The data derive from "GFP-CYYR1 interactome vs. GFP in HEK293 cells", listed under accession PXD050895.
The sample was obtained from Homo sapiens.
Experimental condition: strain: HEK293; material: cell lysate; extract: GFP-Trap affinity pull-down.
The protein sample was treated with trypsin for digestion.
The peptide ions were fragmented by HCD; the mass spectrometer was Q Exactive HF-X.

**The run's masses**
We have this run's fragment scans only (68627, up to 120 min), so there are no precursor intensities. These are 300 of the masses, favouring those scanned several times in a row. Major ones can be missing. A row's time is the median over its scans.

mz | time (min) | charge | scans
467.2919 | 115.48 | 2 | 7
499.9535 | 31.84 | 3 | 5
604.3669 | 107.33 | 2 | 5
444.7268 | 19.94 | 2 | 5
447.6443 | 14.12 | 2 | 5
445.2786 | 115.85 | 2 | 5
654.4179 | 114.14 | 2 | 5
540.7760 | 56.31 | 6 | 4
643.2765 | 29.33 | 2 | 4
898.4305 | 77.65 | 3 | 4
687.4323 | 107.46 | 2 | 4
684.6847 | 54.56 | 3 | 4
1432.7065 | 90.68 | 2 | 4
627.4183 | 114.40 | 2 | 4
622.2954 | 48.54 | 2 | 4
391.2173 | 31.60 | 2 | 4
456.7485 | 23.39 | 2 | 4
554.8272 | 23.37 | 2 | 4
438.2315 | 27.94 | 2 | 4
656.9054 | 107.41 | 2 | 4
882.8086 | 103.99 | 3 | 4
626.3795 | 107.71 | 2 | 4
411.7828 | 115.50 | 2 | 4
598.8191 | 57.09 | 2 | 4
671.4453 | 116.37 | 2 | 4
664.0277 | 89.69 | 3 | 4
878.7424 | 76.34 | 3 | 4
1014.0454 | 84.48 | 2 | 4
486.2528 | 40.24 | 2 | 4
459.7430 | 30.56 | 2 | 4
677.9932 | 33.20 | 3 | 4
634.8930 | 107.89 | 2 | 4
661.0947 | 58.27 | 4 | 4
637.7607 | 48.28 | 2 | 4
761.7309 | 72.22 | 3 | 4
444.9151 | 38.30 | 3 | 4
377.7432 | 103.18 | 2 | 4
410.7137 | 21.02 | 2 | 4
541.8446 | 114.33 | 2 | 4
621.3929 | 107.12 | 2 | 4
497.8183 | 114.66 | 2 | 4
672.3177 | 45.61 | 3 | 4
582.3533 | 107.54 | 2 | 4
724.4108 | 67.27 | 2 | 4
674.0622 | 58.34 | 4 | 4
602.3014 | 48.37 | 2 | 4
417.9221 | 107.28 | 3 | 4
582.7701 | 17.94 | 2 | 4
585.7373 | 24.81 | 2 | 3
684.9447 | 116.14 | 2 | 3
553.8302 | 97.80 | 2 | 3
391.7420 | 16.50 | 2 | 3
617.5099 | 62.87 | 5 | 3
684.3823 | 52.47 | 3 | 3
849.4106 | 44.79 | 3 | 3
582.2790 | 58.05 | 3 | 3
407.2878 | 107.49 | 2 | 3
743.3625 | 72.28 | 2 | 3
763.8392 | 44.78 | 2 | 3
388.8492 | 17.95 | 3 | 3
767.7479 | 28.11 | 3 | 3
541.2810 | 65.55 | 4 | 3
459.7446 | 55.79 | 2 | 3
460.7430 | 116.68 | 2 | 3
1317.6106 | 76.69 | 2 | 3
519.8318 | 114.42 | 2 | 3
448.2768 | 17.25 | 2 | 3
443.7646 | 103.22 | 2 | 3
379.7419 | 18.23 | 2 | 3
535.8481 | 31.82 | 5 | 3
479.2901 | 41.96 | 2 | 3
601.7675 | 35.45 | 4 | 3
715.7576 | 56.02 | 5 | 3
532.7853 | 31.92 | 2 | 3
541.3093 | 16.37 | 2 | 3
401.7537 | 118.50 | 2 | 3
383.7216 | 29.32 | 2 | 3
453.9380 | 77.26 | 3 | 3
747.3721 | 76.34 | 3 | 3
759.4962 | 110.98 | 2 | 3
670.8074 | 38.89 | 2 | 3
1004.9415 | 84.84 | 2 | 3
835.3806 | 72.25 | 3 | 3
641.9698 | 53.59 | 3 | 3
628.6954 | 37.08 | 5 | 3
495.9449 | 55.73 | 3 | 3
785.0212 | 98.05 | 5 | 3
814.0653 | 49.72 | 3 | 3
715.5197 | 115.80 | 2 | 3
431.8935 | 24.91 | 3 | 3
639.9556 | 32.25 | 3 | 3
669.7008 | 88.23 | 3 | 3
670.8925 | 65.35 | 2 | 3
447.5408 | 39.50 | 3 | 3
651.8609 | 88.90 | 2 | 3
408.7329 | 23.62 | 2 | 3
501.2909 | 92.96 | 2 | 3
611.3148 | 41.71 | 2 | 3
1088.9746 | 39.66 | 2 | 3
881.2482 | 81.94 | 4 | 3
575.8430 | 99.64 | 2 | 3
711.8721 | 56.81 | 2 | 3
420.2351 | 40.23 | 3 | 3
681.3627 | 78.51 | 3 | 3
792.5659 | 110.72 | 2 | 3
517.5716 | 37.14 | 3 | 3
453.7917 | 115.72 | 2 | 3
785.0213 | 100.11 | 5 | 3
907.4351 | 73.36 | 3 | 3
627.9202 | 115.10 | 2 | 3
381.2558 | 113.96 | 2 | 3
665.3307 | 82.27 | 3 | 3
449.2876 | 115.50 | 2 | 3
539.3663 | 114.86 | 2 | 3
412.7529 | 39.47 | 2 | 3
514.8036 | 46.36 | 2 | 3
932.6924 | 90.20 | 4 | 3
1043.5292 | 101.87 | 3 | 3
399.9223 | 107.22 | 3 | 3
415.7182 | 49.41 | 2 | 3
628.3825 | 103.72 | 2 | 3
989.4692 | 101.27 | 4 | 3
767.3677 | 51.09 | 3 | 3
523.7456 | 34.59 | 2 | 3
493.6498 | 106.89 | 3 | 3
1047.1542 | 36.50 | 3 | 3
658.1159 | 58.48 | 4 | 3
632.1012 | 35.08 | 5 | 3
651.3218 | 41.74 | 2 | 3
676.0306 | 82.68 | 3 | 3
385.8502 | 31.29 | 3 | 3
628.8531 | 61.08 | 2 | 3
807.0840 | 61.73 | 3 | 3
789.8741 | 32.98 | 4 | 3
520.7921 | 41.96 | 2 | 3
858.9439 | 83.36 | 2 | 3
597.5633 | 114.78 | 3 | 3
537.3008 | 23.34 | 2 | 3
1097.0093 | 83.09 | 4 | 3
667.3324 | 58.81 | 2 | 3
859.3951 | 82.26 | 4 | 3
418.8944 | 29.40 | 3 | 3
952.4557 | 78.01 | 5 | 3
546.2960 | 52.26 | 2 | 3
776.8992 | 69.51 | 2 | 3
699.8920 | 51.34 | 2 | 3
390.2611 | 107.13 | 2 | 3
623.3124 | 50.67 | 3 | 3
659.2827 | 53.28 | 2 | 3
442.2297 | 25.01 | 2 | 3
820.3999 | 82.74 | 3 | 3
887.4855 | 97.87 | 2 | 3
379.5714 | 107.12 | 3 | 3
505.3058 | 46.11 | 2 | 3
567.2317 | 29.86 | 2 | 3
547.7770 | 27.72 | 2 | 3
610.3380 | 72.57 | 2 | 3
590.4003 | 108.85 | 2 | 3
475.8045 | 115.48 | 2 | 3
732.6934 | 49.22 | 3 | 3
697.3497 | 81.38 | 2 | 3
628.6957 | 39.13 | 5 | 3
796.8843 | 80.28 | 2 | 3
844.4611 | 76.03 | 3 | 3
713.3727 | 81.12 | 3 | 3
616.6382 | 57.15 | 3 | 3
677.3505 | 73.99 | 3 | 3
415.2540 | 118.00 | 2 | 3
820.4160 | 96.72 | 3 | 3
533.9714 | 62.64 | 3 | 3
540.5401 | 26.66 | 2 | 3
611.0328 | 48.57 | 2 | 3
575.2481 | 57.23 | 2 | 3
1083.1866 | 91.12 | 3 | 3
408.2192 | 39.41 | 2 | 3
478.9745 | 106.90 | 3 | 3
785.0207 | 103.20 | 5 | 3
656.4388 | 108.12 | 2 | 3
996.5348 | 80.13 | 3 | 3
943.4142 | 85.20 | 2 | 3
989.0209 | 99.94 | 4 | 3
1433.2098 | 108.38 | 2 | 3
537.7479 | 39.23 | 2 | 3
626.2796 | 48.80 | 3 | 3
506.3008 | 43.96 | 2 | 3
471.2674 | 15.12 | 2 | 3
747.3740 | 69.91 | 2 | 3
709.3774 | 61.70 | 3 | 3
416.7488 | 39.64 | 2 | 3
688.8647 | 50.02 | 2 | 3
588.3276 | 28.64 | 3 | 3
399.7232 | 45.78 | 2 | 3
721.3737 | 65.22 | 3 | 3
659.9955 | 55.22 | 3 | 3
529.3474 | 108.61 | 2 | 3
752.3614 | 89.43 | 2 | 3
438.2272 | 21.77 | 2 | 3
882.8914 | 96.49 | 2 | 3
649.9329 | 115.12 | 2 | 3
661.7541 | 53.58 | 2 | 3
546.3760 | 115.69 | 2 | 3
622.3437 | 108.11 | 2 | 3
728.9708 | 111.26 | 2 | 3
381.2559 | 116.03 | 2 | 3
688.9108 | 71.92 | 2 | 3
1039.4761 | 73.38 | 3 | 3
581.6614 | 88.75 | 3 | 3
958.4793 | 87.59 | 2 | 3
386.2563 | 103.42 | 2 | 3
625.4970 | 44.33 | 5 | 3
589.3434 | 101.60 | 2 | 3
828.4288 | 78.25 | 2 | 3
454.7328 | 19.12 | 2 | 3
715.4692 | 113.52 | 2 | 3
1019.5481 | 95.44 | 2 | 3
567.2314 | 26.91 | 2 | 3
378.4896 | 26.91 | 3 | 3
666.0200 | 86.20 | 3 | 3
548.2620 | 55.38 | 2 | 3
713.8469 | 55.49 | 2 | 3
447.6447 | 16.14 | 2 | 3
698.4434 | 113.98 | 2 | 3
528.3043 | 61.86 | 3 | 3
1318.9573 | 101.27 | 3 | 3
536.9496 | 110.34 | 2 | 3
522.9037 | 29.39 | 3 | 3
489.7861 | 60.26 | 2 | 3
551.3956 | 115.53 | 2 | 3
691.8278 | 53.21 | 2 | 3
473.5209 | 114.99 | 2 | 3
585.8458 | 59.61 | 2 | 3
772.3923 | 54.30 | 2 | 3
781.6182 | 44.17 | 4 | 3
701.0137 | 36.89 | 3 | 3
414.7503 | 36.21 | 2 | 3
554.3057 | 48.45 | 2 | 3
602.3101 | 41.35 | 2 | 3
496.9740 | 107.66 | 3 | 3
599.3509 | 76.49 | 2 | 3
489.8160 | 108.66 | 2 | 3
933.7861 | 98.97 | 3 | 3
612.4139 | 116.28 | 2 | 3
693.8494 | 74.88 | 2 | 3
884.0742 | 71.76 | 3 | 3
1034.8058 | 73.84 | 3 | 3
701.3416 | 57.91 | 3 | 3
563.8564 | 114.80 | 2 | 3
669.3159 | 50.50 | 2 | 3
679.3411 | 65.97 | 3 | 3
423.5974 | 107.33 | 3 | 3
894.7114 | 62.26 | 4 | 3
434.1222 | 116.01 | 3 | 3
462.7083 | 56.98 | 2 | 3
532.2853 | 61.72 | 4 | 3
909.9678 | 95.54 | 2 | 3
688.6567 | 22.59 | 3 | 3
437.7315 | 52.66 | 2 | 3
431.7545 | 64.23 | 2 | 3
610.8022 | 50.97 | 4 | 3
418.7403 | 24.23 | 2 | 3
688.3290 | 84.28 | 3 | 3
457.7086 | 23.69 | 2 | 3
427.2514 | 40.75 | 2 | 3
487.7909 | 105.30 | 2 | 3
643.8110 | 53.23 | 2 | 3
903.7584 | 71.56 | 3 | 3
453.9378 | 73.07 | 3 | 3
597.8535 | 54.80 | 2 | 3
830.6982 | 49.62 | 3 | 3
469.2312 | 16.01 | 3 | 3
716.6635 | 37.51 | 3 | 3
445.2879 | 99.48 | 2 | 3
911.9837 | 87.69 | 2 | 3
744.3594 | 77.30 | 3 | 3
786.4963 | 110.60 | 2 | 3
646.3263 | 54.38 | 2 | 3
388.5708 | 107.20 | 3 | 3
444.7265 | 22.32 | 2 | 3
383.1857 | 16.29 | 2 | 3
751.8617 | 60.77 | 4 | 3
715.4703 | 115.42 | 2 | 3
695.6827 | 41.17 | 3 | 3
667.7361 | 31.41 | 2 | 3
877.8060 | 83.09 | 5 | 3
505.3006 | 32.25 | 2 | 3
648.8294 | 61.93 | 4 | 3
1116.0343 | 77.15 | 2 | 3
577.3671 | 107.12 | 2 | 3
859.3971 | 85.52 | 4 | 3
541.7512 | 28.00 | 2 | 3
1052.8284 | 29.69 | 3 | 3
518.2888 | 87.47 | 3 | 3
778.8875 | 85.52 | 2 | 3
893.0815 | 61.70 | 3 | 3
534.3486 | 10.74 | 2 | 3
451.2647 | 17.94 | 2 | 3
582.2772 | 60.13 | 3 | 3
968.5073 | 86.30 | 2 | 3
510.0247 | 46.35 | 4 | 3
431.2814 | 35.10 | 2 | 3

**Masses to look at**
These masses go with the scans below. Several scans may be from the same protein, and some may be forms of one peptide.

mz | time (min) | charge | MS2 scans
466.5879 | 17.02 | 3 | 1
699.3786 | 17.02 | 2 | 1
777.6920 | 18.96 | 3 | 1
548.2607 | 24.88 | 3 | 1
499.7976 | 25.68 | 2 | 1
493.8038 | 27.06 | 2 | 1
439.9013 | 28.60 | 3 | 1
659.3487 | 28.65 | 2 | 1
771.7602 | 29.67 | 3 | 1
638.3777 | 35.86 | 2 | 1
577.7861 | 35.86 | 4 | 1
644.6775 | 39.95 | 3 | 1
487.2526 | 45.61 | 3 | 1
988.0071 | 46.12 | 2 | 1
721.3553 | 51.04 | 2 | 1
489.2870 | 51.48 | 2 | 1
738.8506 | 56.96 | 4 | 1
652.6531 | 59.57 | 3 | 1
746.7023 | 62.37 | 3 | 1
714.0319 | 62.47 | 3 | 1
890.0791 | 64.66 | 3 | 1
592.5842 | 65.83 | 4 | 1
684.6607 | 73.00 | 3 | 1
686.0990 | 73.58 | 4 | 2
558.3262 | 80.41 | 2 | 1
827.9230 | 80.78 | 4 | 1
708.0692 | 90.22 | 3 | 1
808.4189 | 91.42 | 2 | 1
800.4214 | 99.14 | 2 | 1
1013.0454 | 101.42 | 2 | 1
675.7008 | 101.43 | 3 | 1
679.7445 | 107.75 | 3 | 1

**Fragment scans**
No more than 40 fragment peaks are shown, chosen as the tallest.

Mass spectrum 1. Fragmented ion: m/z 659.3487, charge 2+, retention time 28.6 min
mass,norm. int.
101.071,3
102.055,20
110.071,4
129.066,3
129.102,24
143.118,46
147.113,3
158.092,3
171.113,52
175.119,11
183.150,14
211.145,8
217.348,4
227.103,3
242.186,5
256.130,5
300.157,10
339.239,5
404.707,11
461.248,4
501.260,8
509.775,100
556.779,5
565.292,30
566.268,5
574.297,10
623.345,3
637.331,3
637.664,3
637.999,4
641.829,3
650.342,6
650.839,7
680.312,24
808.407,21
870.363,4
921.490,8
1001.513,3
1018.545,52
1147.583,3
Identified fragments: 175.119 y1+ +R; 566.268 y4+ +NNY; 680.312 y5+ +N; 808.407 y6+ +K; 404.707 y6++; 921.490 y7+ +L; 461.248 y7++; 1018.545 y8+ +P; 509.775 y8++; 1147.583 y9+ +E; 574.297 y9++; 171.113 b2+ +GL; 300.157 b3+ +E; 158.092 y1-NH3+; 1001.513 y8-NH3+; 501.260 y8-NH3++; 565.292 y9-H2O++; 143.118 a2+; 650.342 precursor-H2O++; 650.839 precursor-NH3++; 183.150 int. PL-CO; 211.145 int. PL; 227.103 int. EP; 242.186 int. LK; 339.239 int. PLK; 102.055 Imm-E
What it could be:
1. GLEPLKNNNYR (confidence 99%)

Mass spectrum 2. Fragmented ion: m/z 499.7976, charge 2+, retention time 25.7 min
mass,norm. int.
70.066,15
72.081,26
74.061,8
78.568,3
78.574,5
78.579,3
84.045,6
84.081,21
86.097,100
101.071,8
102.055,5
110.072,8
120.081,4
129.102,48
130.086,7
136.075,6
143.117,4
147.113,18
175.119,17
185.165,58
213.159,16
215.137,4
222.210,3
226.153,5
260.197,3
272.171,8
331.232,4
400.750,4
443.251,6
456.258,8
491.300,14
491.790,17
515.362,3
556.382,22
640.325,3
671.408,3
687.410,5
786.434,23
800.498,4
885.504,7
Identified fragments: 147.113 y1+ +K; 260.197 y2+ +L; 331.232 y3+ +A; 556.382 y5+ +PK; 671.408 y6+ +D; 786.434 y7+ +D; 885.504 y8+ +V; 443.251 y8++; 213.159 b2+ +IV; 129.102 y1-H2O+; 130.086 y1-NH3+; 185.165 a2+; 226.153 int. PK; 70.066 Imm-P; 72.081 Imm-V; 84.081 Imm-K-NH3; 86.097 Imm-L/I
What it could be:
1. IVDDPKALK (confidence 99%)

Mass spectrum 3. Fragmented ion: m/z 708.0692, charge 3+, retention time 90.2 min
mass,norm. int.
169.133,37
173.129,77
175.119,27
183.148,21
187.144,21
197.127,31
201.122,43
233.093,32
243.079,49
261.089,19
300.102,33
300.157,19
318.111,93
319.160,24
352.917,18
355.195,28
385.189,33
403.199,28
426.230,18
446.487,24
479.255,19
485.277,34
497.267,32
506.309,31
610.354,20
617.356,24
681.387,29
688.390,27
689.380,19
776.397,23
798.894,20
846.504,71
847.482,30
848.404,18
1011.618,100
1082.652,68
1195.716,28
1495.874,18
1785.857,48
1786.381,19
Identified fragments: 319.160 y3+ +DGK; 617.356 y6+ +AVK; 688.390 y7+ +A; 1011.618 y10+ +PII; 506.309 y10++; 1082.652 y11+ +A; 1495.874 y16+; 846.504 y18++ +PV; 261.089 b2+ +EM; 318.111 b3+ +G; 243.079 b2-H2O+; 300.102 b3-H2O+; 233.093 a2+; 169.133 int. PV-CO; 197.127 int. PV; 355.195 int. PVGT; 426.230 int. PVGTA; 497.267 int. PVGTAA
What it could be:
1. EMGLPVGTAAIAPIIAAVKDGK (confidence 90%)

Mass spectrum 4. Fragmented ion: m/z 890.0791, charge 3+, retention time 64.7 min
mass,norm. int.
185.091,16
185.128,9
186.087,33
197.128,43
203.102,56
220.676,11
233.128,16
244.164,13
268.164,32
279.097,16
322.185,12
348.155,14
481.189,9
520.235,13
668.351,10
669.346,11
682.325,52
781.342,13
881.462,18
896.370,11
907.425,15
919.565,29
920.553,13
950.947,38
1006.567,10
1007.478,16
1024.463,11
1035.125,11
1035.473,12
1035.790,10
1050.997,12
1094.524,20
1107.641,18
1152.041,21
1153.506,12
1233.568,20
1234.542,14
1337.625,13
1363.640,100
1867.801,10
Identified fragments: 322.185 y2+ +FR; 781.342 y6+; 896.370 y7+ +D; 1024.463 y8+ +K; 1153.506 y9+ +E; 1363.640 y11+ +PL; 682.325 y11++; 907.425 y15++; 950.947 y16++ +S; 1007.478 y17++ +L; 1050.997 y18++ +S; 1094.524 y19++ +S; 1152.041 y20++ +D; 1233.568 y21++ +Y; 203.102 b2+ +TT; 481.189 b4+ +YD; 185.091 b2-H2O+; 348.155 b3-H2O+; 197.128 int. VP; 279.097 int. YD
What it could be:
1. TTYDSSLSSYTVPLEKDNSEEFR (confidence 99%)

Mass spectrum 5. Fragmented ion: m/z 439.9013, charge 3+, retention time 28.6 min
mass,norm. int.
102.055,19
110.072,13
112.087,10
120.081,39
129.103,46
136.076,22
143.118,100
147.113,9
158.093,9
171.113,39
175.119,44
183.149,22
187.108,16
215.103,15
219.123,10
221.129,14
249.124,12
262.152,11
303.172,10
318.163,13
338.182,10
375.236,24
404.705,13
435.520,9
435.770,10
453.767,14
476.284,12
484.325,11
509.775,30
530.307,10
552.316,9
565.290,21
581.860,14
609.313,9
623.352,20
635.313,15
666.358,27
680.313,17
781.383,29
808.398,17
The same neutral mass as scan 1, at another charge and at about the same time. Recurring here: scan 1's b2+, y1+, y5+, y6++ and y8++.
Identified fragments: 175.119 y1+ +R; 338.182 y2+ +Y; 680.313 y5+ +NNN; 404.705 y6++ +K; 509.775 y8++ +PL; 171.113 b2+ +GL; 158.093 y1-NH3+; 565.290 y9-H2O++; 143.118 a2+; 102.055 Imm-E; 112.087 Imm-R-NH3; 136.076 Imm-Y
What it could be:
1. GLEPLKNNNYR (confidence 99%)

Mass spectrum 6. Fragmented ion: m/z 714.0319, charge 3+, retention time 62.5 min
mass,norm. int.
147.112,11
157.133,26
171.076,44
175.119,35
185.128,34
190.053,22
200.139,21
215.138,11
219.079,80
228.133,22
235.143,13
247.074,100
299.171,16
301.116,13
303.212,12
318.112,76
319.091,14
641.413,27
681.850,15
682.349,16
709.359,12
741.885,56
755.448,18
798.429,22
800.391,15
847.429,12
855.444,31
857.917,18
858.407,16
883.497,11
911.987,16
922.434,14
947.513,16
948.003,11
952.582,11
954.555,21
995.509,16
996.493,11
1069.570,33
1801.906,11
Identified fragments: 175.119 y1+ +R; 303.212 y2+ +K; 641.413 y5+ +PQI; 755.448 y6+ +N; 883.497 y7+ +Q; 954.555 y8+ +A; 1069.570 y9+ +D; 741.885 y13++; 798.429 y14++ +I; 855.444 y15++ +N; 911.987 y16++ +L; 947.513 y17++ +A; 247.074 b2+ +DM; 318.112 b3+ +A; 200.139 y3-NH3++; 219.079 a2+; 157.133 int. AL-CO; 185.128 int. AL; 228.133 int. LN; 299.171 int. ALN; 301.116 int. GNE
What it could be:
1. DMALNIGNEIDAQNPQIKR (confidence 99%)

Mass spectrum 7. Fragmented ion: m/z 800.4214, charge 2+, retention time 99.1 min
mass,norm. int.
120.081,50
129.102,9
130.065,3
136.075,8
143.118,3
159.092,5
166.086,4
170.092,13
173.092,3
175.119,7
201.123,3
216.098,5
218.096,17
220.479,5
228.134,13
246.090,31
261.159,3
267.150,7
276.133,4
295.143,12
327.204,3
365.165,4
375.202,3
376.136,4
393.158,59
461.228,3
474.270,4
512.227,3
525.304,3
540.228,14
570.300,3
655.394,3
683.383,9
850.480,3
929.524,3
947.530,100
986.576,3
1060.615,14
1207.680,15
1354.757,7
Identified fragments: 175.119 y1+ +R; 850.480 y8+; 947.530 y9+ +P; 474.270 y9++; 1060.615 y10+ +I; 1207.680 y11+ +F; 1354.757 y12+ +F; 246.090 b2+ +NM; 393.158 b3+ +F; 540.228 b4+ +F; 929.524 y9-H2O+; 376.136 b3-NH3+; 218.096 a2+; 365.165 a3+; 261.159 int. FI; 267.150 int. FF-CO; 295.143 int. FF; 525.304 int. PSGLAV; 120.081 Imm-F
What it could be:
1. NMFFIPSGLAVFTR (confidence 90%)

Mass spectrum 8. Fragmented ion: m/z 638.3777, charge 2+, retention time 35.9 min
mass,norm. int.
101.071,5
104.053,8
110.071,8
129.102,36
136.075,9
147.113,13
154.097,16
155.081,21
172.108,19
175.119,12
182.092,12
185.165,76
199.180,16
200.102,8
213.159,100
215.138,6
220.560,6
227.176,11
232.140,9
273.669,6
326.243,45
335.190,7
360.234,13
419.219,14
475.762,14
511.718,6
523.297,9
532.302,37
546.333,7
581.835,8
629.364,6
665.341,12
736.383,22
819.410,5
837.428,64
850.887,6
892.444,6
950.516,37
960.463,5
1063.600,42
Identified fragments: 147.113 y1+ +K; 335.190 y3+ +ST; 665.341 y6+ +SKD; 736.383 y7+ +A; 837.428 y8+ +T; 419.219 y8++; 950.516 y9+ +L; 475.762 y9++; 1063.600 y10+ +L; 532.302 y10++; 581.835 y11++ +V; 213.159 b2+ +LV; 326.243 b3+ +L; 129.102 y1-H2O+; 819.410 y8-H2O+; 523.297 y10-H2O++; 185.165 a2+; 199.180 int. LL-CO; 215.138 int. LT; 227.176 int. LL
What it could be:
1. LVLLTASKDSTK (confidence 99%)

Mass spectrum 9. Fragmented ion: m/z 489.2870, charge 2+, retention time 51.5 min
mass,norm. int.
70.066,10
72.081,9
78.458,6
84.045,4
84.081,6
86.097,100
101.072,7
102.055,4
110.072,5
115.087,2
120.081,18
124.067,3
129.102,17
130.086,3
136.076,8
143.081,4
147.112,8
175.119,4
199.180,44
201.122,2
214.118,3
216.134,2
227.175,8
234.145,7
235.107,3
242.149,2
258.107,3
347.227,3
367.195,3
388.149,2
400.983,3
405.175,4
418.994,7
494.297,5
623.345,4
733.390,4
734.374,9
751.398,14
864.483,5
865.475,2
Identified fragments: 147.112 y1+ +K; 234.145 y2+ +S; 347.227 y3+ +L; 494.297 y4+ +F; 623.345 y5+ +E; 751.398 y6+ +Q; 864.483 y7+ +I; 227.175 b2+ +II; 129.102 y1-H2O+; 130.086 y1-NH3+; 216.134 y2-H2O+; 733.390 y6-H2O+; 734.374 y6-NH3+; 367.195 y6-H2O++; 199.180 a2+; 201.122 int. LS; 242.149 int. IQ; 258.107 int. QE; 405.175 int. QEF; 84.045 Imm-E-H2O; 84.081 Imm-K-NH3; 86.097 Imm-L/I; 101.072 Imm-Q; 102.055 Imm-E; 120.081 Imm-F
What it could be:
1. IIQEFLSK (confidence 99%)

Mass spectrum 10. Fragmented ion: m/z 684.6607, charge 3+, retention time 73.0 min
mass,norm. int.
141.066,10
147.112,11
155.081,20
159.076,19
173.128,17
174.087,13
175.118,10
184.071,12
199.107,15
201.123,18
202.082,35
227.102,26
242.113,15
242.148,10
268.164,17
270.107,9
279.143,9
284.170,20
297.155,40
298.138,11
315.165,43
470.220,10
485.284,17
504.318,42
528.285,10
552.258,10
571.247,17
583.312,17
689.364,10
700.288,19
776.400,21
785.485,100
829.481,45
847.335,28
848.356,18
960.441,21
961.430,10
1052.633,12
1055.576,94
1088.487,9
Identified fragments: 147.112 y1+ +K; 284.170 y2+ +H; 571.247 y5+ +GDD; 700.288 y6+ +E; 960.441 y8+ +LF; 1088.487 y9+ +Q; 159.076 b2+ +GT; 141.066 b2-H2O+; 242.113 b3-H2O+
What it could be:
1. GTTGTQASFLQLFEGDDHK (confidence 90%)
Likely interfering peptide: NSIPEPIDPLFK (2+, m/z 685.37): 202.082 b2+; 315.165 b3+; 504.318 y4+; 829.481 y7+; 1055.576 y9+

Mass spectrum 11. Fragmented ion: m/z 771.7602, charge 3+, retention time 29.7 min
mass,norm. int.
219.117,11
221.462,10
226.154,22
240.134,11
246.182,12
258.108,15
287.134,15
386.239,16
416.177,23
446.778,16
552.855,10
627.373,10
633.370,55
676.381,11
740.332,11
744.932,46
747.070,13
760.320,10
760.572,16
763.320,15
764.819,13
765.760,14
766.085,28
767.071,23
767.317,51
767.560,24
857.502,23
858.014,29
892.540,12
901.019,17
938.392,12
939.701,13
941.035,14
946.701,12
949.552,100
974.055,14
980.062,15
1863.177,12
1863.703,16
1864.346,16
Identified fragments: 892.540 y8+; 446.778 y8++; 552.855 y10++ +VI; 744.932 y14++; 857.502 y16++ +PK; 901.019 y17++ +S; 949.552 y18++ +P; 676.381 y19+++ +E; 287.134 b3+ +ASQ; 416.177 b4+ +E; 941.035 y18-NH3++; 765.760 precursor-H2O+++; 766.085 precursor-NH3+++; 240.134 int. PAA
What it could be:
1. ASQEPSPKPGTEVIPAAPRKPR (confidence 90%)

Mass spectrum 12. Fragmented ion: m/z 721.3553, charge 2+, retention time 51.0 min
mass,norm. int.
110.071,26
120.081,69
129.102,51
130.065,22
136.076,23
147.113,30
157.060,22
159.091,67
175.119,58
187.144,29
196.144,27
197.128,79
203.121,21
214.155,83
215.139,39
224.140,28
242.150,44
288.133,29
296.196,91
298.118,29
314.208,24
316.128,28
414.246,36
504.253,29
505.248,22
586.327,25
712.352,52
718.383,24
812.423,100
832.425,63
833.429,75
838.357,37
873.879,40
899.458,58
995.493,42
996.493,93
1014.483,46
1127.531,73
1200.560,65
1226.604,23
Identified fragments: 175.119 y1+ +R; 414.246 y4+ +PAA; 586.327 y6+ +TA; 812.423 y8+ +PE; 899.458 y9+ +S; 1014.483 y10+ +D; 1200.560 y11+ +W; 242.150 b2+ +QL; 224.140 b2-H2O+; 214.155 a2+; 712.352 precursor-H2O++; 159.091 Imm-W
What it could be:
1. QLWDSPETAPAAR (confidence 99%)

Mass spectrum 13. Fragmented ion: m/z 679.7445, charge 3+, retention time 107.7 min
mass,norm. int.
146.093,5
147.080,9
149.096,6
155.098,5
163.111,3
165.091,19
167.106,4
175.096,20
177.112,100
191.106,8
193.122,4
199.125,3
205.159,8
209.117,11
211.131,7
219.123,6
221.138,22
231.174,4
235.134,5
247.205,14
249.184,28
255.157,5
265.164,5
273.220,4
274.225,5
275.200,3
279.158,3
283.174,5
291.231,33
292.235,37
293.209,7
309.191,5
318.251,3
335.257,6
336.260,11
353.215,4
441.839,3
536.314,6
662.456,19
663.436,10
Identified fragments: none
What it could be: unassigned

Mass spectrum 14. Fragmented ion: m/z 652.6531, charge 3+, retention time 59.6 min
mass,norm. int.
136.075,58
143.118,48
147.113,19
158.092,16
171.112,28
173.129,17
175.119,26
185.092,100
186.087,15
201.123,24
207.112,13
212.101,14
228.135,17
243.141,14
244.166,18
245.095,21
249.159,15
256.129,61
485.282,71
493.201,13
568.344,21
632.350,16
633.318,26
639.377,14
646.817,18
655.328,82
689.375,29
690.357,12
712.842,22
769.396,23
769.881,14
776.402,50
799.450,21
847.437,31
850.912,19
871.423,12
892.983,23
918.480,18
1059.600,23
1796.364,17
Identified fragments: 147.113 y1+ +K; 633.318 y6+; 871.423 y8+ +HT; 655.328 y12++; 712.842 y13++ +D; 850.912 y15++ +YL; 185.092 b2+ +(+42.01)-AA; 256.129 b3+ +A; 646.817 y12-NH3++; 228.135 a3+; 212.101 int. PN; 136.075 Imm-Y
What it could be:
1. (+42.01)-AAAYLDPNLNHTPNSSTK (confidence 90%)

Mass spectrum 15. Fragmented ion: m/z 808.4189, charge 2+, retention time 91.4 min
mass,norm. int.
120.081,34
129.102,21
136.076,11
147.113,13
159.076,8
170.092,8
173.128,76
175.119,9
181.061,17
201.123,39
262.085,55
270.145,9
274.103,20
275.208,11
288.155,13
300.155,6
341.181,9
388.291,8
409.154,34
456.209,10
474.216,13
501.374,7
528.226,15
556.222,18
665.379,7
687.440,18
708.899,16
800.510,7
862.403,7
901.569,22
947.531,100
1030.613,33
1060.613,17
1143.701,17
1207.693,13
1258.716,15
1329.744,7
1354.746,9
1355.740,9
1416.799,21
Relative to scan 7, this peptide measures about 16.00 Da heavier. The peaks in common include scan 7's y1+, y9+, y10+, y11+ and y12+. Moved by the same mass: that scan's b2+ to 262.085, b3+ to 409.154, b4+ to 556.222.
Identified fragments: 175.119 y1+ +R; 947.531 y9+; 1060.613 y10+ +I; 1207.693 y11+ +F; 1354.746 y12+ +F; 262.085 b2+ +NM(+15.99); 409.154 b3+ +F; 556.222 b4+ +F; 528.226 a4+; 120.081 Imm-F; 1355.740 y12+ iso1
What it could be:
1. NM(+15.99)FFIPSGLAVFTR (confidence 90%)

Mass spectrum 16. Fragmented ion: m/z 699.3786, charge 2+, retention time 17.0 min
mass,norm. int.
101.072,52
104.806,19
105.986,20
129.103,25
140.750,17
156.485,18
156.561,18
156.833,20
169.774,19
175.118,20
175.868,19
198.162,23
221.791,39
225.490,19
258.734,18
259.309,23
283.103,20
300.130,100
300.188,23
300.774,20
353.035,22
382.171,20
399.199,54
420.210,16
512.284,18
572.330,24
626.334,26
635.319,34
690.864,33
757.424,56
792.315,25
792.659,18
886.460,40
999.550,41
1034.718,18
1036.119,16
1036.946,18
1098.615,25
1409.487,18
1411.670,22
Identified fragments: 757.424 y6+; 886.460 y7+ +E; 999.550 y8+ +I; 1098.615 y9+ +V; 300.130 b3+ +NGQ; 399.199 b4+ +V; 512.284 b5+ +I; 626.334 b11++; 129.103 y1-H2O+; 283.103 b3-NH3+; 382.171 b4-NH3+; 690.864 precursor-NH3++; 101.072 Imm-Q
What it could be:
1. NGQVIEPDKNRK (confidence 90%)

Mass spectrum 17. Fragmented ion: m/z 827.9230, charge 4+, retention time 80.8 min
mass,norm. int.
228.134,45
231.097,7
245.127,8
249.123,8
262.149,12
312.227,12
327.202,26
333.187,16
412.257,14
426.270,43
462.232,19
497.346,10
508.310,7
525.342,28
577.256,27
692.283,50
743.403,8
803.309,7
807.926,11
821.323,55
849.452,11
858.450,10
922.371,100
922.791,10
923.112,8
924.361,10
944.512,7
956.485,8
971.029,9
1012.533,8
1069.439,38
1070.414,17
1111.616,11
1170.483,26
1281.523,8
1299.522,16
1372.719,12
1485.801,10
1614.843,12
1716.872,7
Identified fragments: 262.149 y2+ +SR; 333.187 y3+ +A; 462.232 y4+ +E; 577.256 y5+ +D; 692.283 y6+ +D; 821.323 y7+ +E; 922.371 y8+ +T; 1069.439 y9+ +F; 1170.483 y10+ +T; 1299.522 y11+ +E; 312.227 b3+ +VVI; 426.270 b4+ +N; 525.342 b5+ +V; 245.127 y2-NH3+; 803.309 y7-H2O+; 1281.523 y11-H2O+; 508.310 b5-NH3+; 1111.616 b20-H2O++; 497.346 a5+; 228.134 int. IN; 231.097 int. ET; 249.123 int. TF; 327.202 int. VIN
What it could be:
1. VVINVPIFKDKNTPSPFIETFTEDDEASR (confidence 90%)

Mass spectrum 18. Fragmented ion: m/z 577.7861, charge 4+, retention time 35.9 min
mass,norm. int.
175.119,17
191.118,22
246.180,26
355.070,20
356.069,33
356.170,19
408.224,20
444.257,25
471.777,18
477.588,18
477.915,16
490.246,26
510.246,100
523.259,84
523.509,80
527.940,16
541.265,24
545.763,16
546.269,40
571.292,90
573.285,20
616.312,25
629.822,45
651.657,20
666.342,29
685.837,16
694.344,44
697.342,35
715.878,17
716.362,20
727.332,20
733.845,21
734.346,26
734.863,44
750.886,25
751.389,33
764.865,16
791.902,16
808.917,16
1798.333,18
Identified fragments: 444.257 y7++; 666.342 y10++ +EWE; 734.863 y11++ +H; 490.246 y11+++; 527.940 y12+++ +L; 651.657 y16+++; 697.342 y17+++ +H; 523.259 y17++++; 356.170 b3+ +FAH; 191.118 a2+; 573.285 precursor-H2O++++; 571.292 int. EERR; 523.509 y17++++ iso1
What it could be:
1. FAHGNAELHEWEERRDALK (confidence 90%)

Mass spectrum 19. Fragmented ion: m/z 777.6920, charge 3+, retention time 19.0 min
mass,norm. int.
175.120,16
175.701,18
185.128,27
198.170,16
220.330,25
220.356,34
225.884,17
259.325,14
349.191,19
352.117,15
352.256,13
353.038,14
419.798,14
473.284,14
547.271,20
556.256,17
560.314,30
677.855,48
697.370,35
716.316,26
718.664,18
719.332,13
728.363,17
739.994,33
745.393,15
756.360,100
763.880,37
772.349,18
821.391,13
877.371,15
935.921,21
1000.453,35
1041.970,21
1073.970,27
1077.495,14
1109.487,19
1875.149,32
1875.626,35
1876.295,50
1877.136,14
Identified fragments: 175.120 y1+ +R; 473.284 y4+ +AVQ; 560.314 y5+ +S; 697.370 y6+ +H; 349.191 y6++; 763.880 y13++; 821.391 y14++ +D; 935.921 y16++ +ND; 1000.453 y17++ +E; 1073.970 y18++ +M(+15.99); 716.316 y18+++; 1109.487 y19++ +A; 739.994 y19+++; 185.128 b2+ +IA; 1041.970 y18-CH4SO++; 1077.495 y19-CH4SO++; 877.371 b15-H2O++; 756.360 precursor-CH4SO+++
What it could be:
1. IAM(+15.99)ENDDGRTEEEKHSAVQR (confidence 99%)

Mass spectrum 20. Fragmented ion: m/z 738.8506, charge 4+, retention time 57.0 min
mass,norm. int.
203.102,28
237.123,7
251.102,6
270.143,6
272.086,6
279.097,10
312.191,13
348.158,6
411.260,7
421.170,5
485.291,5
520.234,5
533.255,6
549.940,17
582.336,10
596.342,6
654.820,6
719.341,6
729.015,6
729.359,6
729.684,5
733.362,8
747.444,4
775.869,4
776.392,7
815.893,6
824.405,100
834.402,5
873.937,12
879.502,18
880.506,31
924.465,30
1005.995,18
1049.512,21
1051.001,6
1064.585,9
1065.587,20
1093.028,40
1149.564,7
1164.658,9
Against scan 4, this peptide measures about 284.16 Da heavier. Recurring here: scan 4's b2+. Moved by the same mass, divided by the ion's charge: that scan's y11++ to 824.405 (y13++ here), y15++ to 1049.512 (y17++ here), y16++ to 1093.028 (y18++ here), y17++ to 1149.564 (y19++ here).
Identified fragments: 533.255 y8++; 654.820 y10++ +KD; 719.341 y11++ +E; 775.869 y12++ +L; 824.405 y13++ +P; 549.940 y13+++; 873.937 y14++ +V; 924.465 y15++ +T; 1005.995 y16++ +Y; 1049.512 y17++ +S; 1093.028 y18++ +S; 729.015 y18+++; 1149.564 y19++ +L; 203.102 b2+ +TT; 815.893 y13-NH3++; 348.158 b3-H2O+; 251.102 int. SY; 279.097 int. YD
What it could be:
1. TTYDSSLSSYTVPLEKDNSEEFRQR (confidence 99%)
Likely interfering peptide: TPIVGQPSIPGGPVR (2+, m/z 737.92): 312.191 b3+; 411.260 b4+; 582.336 y6+; 596.342 b6+; 879.502 y9+; 1064.585 y11+

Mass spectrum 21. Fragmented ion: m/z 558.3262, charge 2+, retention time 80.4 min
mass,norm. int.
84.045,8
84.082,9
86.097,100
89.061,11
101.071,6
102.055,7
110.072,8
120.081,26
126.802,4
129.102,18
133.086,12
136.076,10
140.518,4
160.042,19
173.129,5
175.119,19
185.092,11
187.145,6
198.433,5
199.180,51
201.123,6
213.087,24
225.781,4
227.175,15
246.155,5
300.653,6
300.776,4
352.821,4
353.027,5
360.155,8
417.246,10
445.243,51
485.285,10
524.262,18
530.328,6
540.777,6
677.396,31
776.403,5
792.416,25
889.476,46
Identified fragments: 175.119 y1+ +R; 417.246 y3+ +LE; 530.328 y4+ +L; 677.396 y5+ +F; 792.416 y6+ +D; 889.476 y7+ +P; 445.243 y7++; 227.175 b2+ +LL; 199.180 a2+; 185.092 int. PD-CO; 213.087 int. PD; 360.155 int. PDF; 84.045 Imm-E-H2O; 86.097 Imm-L/I; 102.055 Imm-E; 120.081 Imm-F
What it could be:
1. LLPDFLLER (confidence 99%)

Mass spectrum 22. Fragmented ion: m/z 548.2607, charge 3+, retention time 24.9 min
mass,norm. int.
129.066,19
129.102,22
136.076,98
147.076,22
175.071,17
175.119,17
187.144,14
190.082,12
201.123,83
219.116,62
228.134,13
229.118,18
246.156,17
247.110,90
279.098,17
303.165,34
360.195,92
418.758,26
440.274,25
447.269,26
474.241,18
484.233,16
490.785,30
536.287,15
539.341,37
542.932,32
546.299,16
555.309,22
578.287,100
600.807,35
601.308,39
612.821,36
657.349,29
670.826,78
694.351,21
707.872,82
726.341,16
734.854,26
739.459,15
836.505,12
Identified fragments: 175.119 y1+ +R; 601.308 y6+; 578.287 y10++; 670.826 y12++ +GQ; 734.854 y13++ +Q; 175.071 b2+ +SS; 726.341 y13-NH3++; 147.076 a2+
What it could be:
1. SSQGQPWRDQGPGSR (confidence 90%)
Likely interfering peptide: QEYDESGPSIVHRK (3+, m/z 548.94): 440.274 y3+; 539.341 y4+; 739.459 y6+; 836.505 y7+

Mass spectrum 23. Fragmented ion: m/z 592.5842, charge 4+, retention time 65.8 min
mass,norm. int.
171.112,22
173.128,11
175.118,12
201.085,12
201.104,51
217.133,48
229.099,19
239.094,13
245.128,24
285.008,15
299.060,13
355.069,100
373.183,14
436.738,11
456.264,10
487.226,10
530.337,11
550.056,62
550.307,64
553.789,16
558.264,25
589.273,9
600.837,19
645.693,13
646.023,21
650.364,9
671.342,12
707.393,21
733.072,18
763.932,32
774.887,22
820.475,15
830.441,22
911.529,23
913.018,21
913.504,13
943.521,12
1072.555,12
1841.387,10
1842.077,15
Identified fragments: 530.337 y4+; 830.441 y8+; 943.521 y9+ +L; 1072.555 y10+ +E; 600.837 y11++ +K; 650.364 y12++ +V; 707.393 y13++ +N; 763.932 y14++ +L; 820.475 y15++ +I; 913.018 y17++ +NA; 733.072 y20+++ +PFQ; 550.056 y20++++; 171.112 b2+ +AV; 373.183 int. PFQ; 487.226 int. PFQN; 558.264 int. PFQNA; 550.307 y20++++ iso1
What it could be:
1. AVPFQNAILNVKELGGADNIRK (confidence 99%)

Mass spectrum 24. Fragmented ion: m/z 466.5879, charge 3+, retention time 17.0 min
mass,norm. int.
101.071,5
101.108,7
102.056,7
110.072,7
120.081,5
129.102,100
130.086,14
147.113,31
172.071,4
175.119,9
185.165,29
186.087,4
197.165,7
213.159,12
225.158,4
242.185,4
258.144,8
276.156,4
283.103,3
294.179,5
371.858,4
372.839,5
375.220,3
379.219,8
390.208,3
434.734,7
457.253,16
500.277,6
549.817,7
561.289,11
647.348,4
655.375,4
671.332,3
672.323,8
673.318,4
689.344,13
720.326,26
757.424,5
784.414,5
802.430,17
Identified fragments: 147.113 y1+ +K; 757.424 y6+; 379.219 y6++; 500.277 y8++ +IE; 549.817 y9++ +V; 172.071 b2+ +NG; 129.102 y1-H2O+; 130.086 y1-NH3+; 434.734 y7-H2O++; 283.103 b3-NH3+; 101.071 Imm-Q; 101.108 Imm-K; 102.056 Imm-E
What it could be:
1. NGQVIEPDKNRK (confidence 90%)
Likely interfering peptide: KLQGEVEK (2+, m/z 465.77): 242.185 b2+; 276.156 y2+; 375.220 y3+; 561.289 y5+; 655.375 b6+; 689.344 y6+; 784.414 b7+; 802.430 y7+

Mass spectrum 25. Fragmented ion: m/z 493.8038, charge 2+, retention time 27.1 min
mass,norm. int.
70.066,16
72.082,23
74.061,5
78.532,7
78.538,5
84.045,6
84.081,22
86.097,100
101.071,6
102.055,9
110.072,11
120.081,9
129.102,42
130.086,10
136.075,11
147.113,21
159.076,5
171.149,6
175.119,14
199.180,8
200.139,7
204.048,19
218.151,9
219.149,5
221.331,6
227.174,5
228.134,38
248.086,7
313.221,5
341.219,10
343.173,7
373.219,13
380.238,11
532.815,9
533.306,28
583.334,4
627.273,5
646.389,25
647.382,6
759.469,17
Identified fragments: 147.113 y1+ +K; 533.306 y4+ +TER; 646.389 y5+ +I; 759.469 y6+ +L; 380.238 y6++; 228.134 b3+ +GGI; 341.219 b4+ +L; 129.102 y1-H2O+; 130.086 y1-NH3+; 200.139 a3+; 313.221 a4+; 199.180 int. IL-CO; 227.174 int. IL; 74.061 Imm-T; 84.045 Imm-E-H2O; 84.081 Imm-K-NH3; 86.097 Imm-L/I; 102.055 Imm-E
What it could be:
1. GGILITERK (confidence 99%)

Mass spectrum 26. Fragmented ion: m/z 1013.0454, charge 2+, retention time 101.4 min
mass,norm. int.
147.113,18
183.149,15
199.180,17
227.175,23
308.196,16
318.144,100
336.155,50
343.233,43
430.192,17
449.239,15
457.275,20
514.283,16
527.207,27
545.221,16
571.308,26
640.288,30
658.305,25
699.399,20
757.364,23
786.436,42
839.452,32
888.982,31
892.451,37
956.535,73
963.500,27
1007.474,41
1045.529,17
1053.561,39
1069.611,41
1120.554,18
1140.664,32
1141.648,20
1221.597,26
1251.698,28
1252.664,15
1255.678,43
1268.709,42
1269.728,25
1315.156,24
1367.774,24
Identified fragments: 514.283 y5+; 571.308 y6+ +G; 699.399 y7+ +K; 786.436 y8+ +S; 956.535 y10+ +GL; 1069.611 y11+ +L; 1140.664 y12+ +A; 1268.709 y13+ +Q; 1367.774 y14+ +V; 430.192 b5+; 545.221 b6+ +D; 658.305 b7+ +L; 757.364 b8+ +V; 1251.698 y13-NH3+; 527.207 b6-H2O+; 640.288 b7-H2O+
What it could be:
1. SGLGDDLVQALGLSKGPGLEV (confidence 99%)

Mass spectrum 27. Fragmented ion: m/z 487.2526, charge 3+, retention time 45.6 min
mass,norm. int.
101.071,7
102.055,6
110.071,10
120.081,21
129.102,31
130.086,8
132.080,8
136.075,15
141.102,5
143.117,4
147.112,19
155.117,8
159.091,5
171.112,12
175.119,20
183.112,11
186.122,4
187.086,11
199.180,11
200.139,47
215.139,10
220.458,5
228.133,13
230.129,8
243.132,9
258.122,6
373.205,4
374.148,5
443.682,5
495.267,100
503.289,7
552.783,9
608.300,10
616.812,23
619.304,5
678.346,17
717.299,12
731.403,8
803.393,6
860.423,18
Identified fragments: 175.119 y1+ +R; 373.205 y6++; 495.267 y8++ +PF; 552.783 y9++ +D; 616.812 y10++ +Q; 228.133 b2+ +NL; 608.300 y10-NH3++; 200.139 a2+; 101.071 Imm-Q; 120.081 Imm-F; 136.075 Imm-Y
What it could be:
1. NLQDPFYPRGPR (confidence 90%)

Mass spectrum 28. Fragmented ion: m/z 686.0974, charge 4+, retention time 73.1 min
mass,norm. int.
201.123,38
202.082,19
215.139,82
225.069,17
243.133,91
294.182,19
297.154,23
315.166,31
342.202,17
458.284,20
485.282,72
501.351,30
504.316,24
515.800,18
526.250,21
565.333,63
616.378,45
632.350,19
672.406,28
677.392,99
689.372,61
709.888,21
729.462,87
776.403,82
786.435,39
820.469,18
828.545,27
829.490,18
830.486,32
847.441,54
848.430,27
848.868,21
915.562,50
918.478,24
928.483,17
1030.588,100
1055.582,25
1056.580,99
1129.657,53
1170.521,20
Identified fragments: 294.182 y2+ +FK; 820.469 y7+; 709.888 y13++
What it could be:
1. LFDRGDFYTAHGEDALLAAREVFK (confidence 60%)

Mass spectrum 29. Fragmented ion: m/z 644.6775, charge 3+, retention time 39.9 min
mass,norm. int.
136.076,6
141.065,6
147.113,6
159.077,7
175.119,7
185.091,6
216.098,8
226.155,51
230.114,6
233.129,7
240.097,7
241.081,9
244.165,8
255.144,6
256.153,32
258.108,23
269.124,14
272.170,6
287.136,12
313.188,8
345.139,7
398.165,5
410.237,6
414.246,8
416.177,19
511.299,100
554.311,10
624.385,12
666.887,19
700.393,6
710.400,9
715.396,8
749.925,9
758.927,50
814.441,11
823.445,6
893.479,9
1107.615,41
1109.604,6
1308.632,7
Against scan 11, this peptide measures about 381.25 Da lighter. The peaks in common include that scan's b3+ and b4+. Shifted by that mass, divided by the ion's charge: scan 11's y8+ to 511.299 (y5+ here), y8++ to 256.153 (y5++ here), y14++ to 554.311 (y11++ here), y16++ to 666.887 (y13++ here), y17++ to 710.400 (y14++ here).
Identified fragments: 175.119 y1+ +R; 272.170 y2+ +P; 414.246 y4+ +AA; 511.299 y5+ +P; 256.153 y5++; 624.385 y6+ +I; 1107.615 y11+; 554.311 y11++; 666.887 y13++ +PK; 710.400 y14++ +S; 758.927 y15++ +P; 823.445 y16++ +E; 159.077 b2+ +AS; 287.136 b3+ +Q; 416.177 b4+ +E; 1308.632 b13+; 255.144 y2-NH3+; 749.925 y15-H2O++; 814.441 y16-H2O++; 141.065 b2-H2O+; 269.124 b3-H2O+; 398.165 b4-H2O+; 185.091 int. PS; 216.098 int. SQ; 226.155 int. PK; 230.114 int. QE-CO; 240.097 int. QE-H2O; 258.108 int. QE; 313.188 int. SPK; 345.139 int. SQE; 410.237 int. PSPK
What it could be:
1. ASQEPSPKPGTEVIPAAPR (confidence 99%)

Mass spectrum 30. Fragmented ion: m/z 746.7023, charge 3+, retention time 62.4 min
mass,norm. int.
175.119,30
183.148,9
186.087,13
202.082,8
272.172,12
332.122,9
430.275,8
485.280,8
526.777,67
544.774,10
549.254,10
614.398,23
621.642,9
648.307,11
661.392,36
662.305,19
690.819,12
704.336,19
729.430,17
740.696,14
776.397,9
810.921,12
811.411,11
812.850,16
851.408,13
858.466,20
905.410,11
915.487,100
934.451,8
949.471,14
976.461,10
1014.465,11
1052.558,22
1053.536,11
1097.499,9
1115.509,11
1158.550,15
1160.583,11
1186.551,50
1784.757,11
Identified fragments: 175.119 y1+ +R; 430.275 y4+ +LAA; 614.398 y6+ +AL; 729.430 y7+ +D; 858.466 y8+ +E; 915.487 y9+ +G; 526.777 y10++ +H; 621.642 y17+++; 704.336 b6+; 851.408 b7+ +F; 1014.465 b8+ +Y; 1115.509 b9+ +T; 1186.551 b10+ +A; 662.305 b11++ +H; 690.819 b12++ +G; 812.850 b14++ +ED; 1097.499 b9-H2O+; 549.254 b9-H2O++; 1158.550 a10+; 740.696 precursor-H2O+++
What it could be:
1. LFDRGDFYTAHGEDALLAAR (confidence 99%)

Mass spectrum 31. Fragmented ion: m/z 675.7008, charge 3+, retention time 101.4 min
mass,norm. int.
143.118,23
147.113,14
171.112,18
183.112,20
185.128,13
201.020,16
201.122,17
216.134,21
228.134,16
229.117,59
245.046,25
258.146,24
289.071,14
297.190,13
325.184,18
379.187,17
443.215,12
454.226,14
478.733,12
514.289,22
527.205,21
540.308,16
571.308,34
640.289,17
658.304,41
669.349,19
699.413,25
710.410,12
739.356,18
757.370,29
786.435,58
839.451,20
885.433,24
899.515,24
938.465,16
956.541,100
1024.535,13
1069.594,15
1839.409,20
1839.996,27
The same neutral mass as scan 26, in a different charge state and at about the same time. The peaks in common include that scan's b7+, b8+, y5+, y6+, y7+, y8+ and y10+.
Identified fragments: 514.289 y5+; 571.308 y6+ +G; 699.413 y7+ +K; 786.435 y8+ +S; 899.515 y9+ +L; 956.541 y10+ +G; 258.146 b3+ +SGL; 658.304 b7+; 757.370 b8+ +V; 885.433 b9+ +Q; 229.117 y2-H2O+; 527.205 b6-H2O+; 640.289 b7-H2O+; 739.356 b8-H2O+; 938.465 b10-H2O+; 143.118 int. GL-CO; 171.112 int. GL; 183.112 int. LS-H2O; 185.128 int. AL; 201.122 int. LS; 216.134 int. SK; 228.134 int. VQ; 325.184 int. GPGL; 443.215 int. DDLV
What it could be:
1. SGLGDDLVQALGLSKGPGLEV (confidence 99%)

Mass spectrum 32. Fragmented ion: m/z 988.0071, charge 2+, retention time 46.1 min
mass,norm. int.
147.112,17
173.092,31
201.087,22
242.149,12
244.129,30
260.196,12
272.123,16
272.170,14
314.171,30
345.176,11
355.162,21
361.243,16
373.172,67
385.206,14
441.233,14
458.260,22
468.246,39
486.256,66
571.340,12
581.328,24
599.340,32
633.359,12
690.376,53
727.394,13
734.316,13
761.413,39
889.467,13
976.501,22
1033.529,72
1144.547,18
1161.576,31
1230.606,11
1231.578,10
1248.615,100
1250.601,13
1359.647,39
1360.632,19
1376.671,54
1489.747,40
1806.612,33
Identified fragments: 147.112 y1+ +K; 260.196 y2+ +L; 361.243 y3+ +T; 633.359 y6+ +GSQ; 690.376 y7+ +G; 761.413 y8+ +A; 889.467 y9+ +Q; 976.501 y10+ +S; 1033.529 y11+ +G; 1161.576 y12+ +Q; 1248.615 y13+ +S; 1376.671 y14+ +Q; 1489.747 y15+ +L; 173.092 b2+ +TA; 244.129 b3+ +A; 373.172 b4+ +E; 486.256 b5+ +L; 599.340 b6+ +L; 727.394 b7+ +Q; 1144.547 y12-NH3+; 1230.606 y13-H2O+; 1231.578 y13-NH3+; 1359.647 y14-NH3+; 355.162 b4-H2O+; 468.246 b5-H2O+; 581.328 b6-H2O+; 345.176 a4+; 458.260 a5+; 571.340 a6+; 201.087 int. AE; 242.149 int. LQ; 272.123 int. AAE; 314.171 int. AEL; 385.206 int. AAEL
What it could be:
1. TAAELLQSQGSQAGGSQTLK (confidence 99%)

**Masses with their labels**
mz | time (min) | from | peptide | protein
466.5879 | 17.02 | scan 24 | NGQVIEPDKNRK | ZC3H7A
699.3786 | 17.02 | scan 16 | NGQVIEPDKNRK | ZC3H7A
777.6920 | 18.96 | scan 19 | IAM(+15.99)ENDDGRTEEEKHSAVQR | ATXN2L
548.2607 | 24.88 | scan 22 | SSQGQPWRDQGPGSR | FAM120B
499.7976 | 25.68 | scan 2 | IVDDPKALK | STK39
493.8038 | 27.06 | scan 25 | GGILITERK | MSH2
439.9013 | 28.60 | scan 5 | GLEPLKNNNYR | GCLC
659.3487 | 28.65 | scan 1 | GLEPLKNNNYR | GCLC
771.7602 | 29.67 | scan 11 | ASQEPSPKPGTEVIPAAPRKPR | FLYWCH2
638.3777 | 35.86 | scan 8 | LVLLTASKDSTK | FLYWCH2
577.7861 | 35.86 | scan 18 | FAHGNAELHEWEERRDALK | ZC3H7A
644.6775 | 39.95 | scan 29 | ASQEPSPKPGTEVIPAAPR | FLYWCH2
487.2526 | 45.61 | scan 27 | NLQDPFYPRGPR | TCEAL4 (or a close relative)
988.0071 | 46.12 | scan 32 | TAAELLQSQGSQAGGSQTLK | SEPTIN6
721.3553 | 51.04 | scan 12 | QLWDSPETAPAAR | FHOD1
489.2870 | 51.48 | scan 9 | IIQEFLSK | MSH2
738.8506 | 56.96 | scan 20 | TTYDSSLSSYTVPLEKDNSEEFRQR | ATXN2L
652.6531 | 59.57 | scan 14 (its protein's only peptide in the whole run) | (+42.01)-AAAYLDPNLNHTPNSSTK | PTK2 (rests on one peptide)
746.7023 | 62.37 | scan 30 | LFDRGDFYTAHGEDALLAAR | MSH2
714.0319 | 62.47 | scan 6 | DMALNIGNEIDAQNPQIKR | SNAP23
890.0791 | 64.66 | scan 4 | TTYDSSLSSYTVPLEKDNSEEFR | ATXN2L
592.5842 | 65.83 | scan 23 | AVPFQNAILNVKELGGADNIRK | ARL15
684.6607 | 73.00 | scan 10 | GTTGTQASFLQLFEGDDHK | ADSL
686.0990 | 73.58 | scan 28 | LFDRGDFYTAHGEDALLAAREVFK (uncertain) | MSH2, if the peptide is right
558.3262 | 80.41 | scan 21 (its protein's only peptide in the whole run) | LLPDFLLER | IFRD2 (rests on one peptide)
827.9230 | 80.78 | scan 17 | VVINVPIFKDKNTPSPFIETFTEDDEASR | GCLC
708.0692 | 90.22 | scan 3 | EMGLPVGTAAIAPIIAAVKDGK | ELAC2
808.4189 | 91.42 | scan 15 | NM(+15.99)FFIPSGLAVFTR | FAM120B
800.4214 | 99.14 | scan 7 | NMFFIPSGLAVFTR | FAM120B
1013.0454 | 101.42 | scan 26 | SGLGDDLVQALGLSKGPGLEV | FHOD1
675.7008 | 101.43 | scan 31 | SGLGDDLVQALGLSKGPGLEV | FHOD1
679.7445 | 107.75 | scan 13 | unknown | -

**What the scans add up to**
- Scans 1, 5 and 17: 2 peptides of Glutamate--cysteine ligase catalytic subunit (GCLC, P48506). These scans cover residues 201-229 and 313-323 of its 637 residues.
- Scans 4, 19 and 20: 3 peptides of Ataxin-2-like protein (ATXN2L, Q8WWM7). These scans cover residues 268-292 and 313-332 of its 1075 residues.
- Scans 7, 15 and 22: 2 peptides of Constitutive coactivator of peroxisome proliferator-activated receptor gamma (FAM120B, Q96EK7). These scans cover residues 129-142 and 886-900 of its 910 residues.
- Scans 8, 11 and 29: 3 peptides of FLYWCH family member 2 (FLYWCH2, Q96CP2). These scans cover residues 16-37 and 42-53 of its 140 residues.
- Scans 9, 25 and 30: 3 peptides of DNA mismatch repair protein Msh2 (MSH2, P43246). These scans cover residues 36-55, 220-228 and 883-890 of its 934 residues. Scan 28 may belong here too.
- Scans 12, 26 and 31: 2 peptides of FH1/FH2 domain-containing protein 1 (FHOD1, Q9Y613). These scans cover residues 482-494 and 1144-1164 of its 1164 residues.
- Scans 16, 18 and 24: 2 peptides of Zinc finger CCCH domain-containing protein 7A (ZC3H7A, Q8IWR0). These scans cover residues 718-729 and 923-941 of its 971 residues.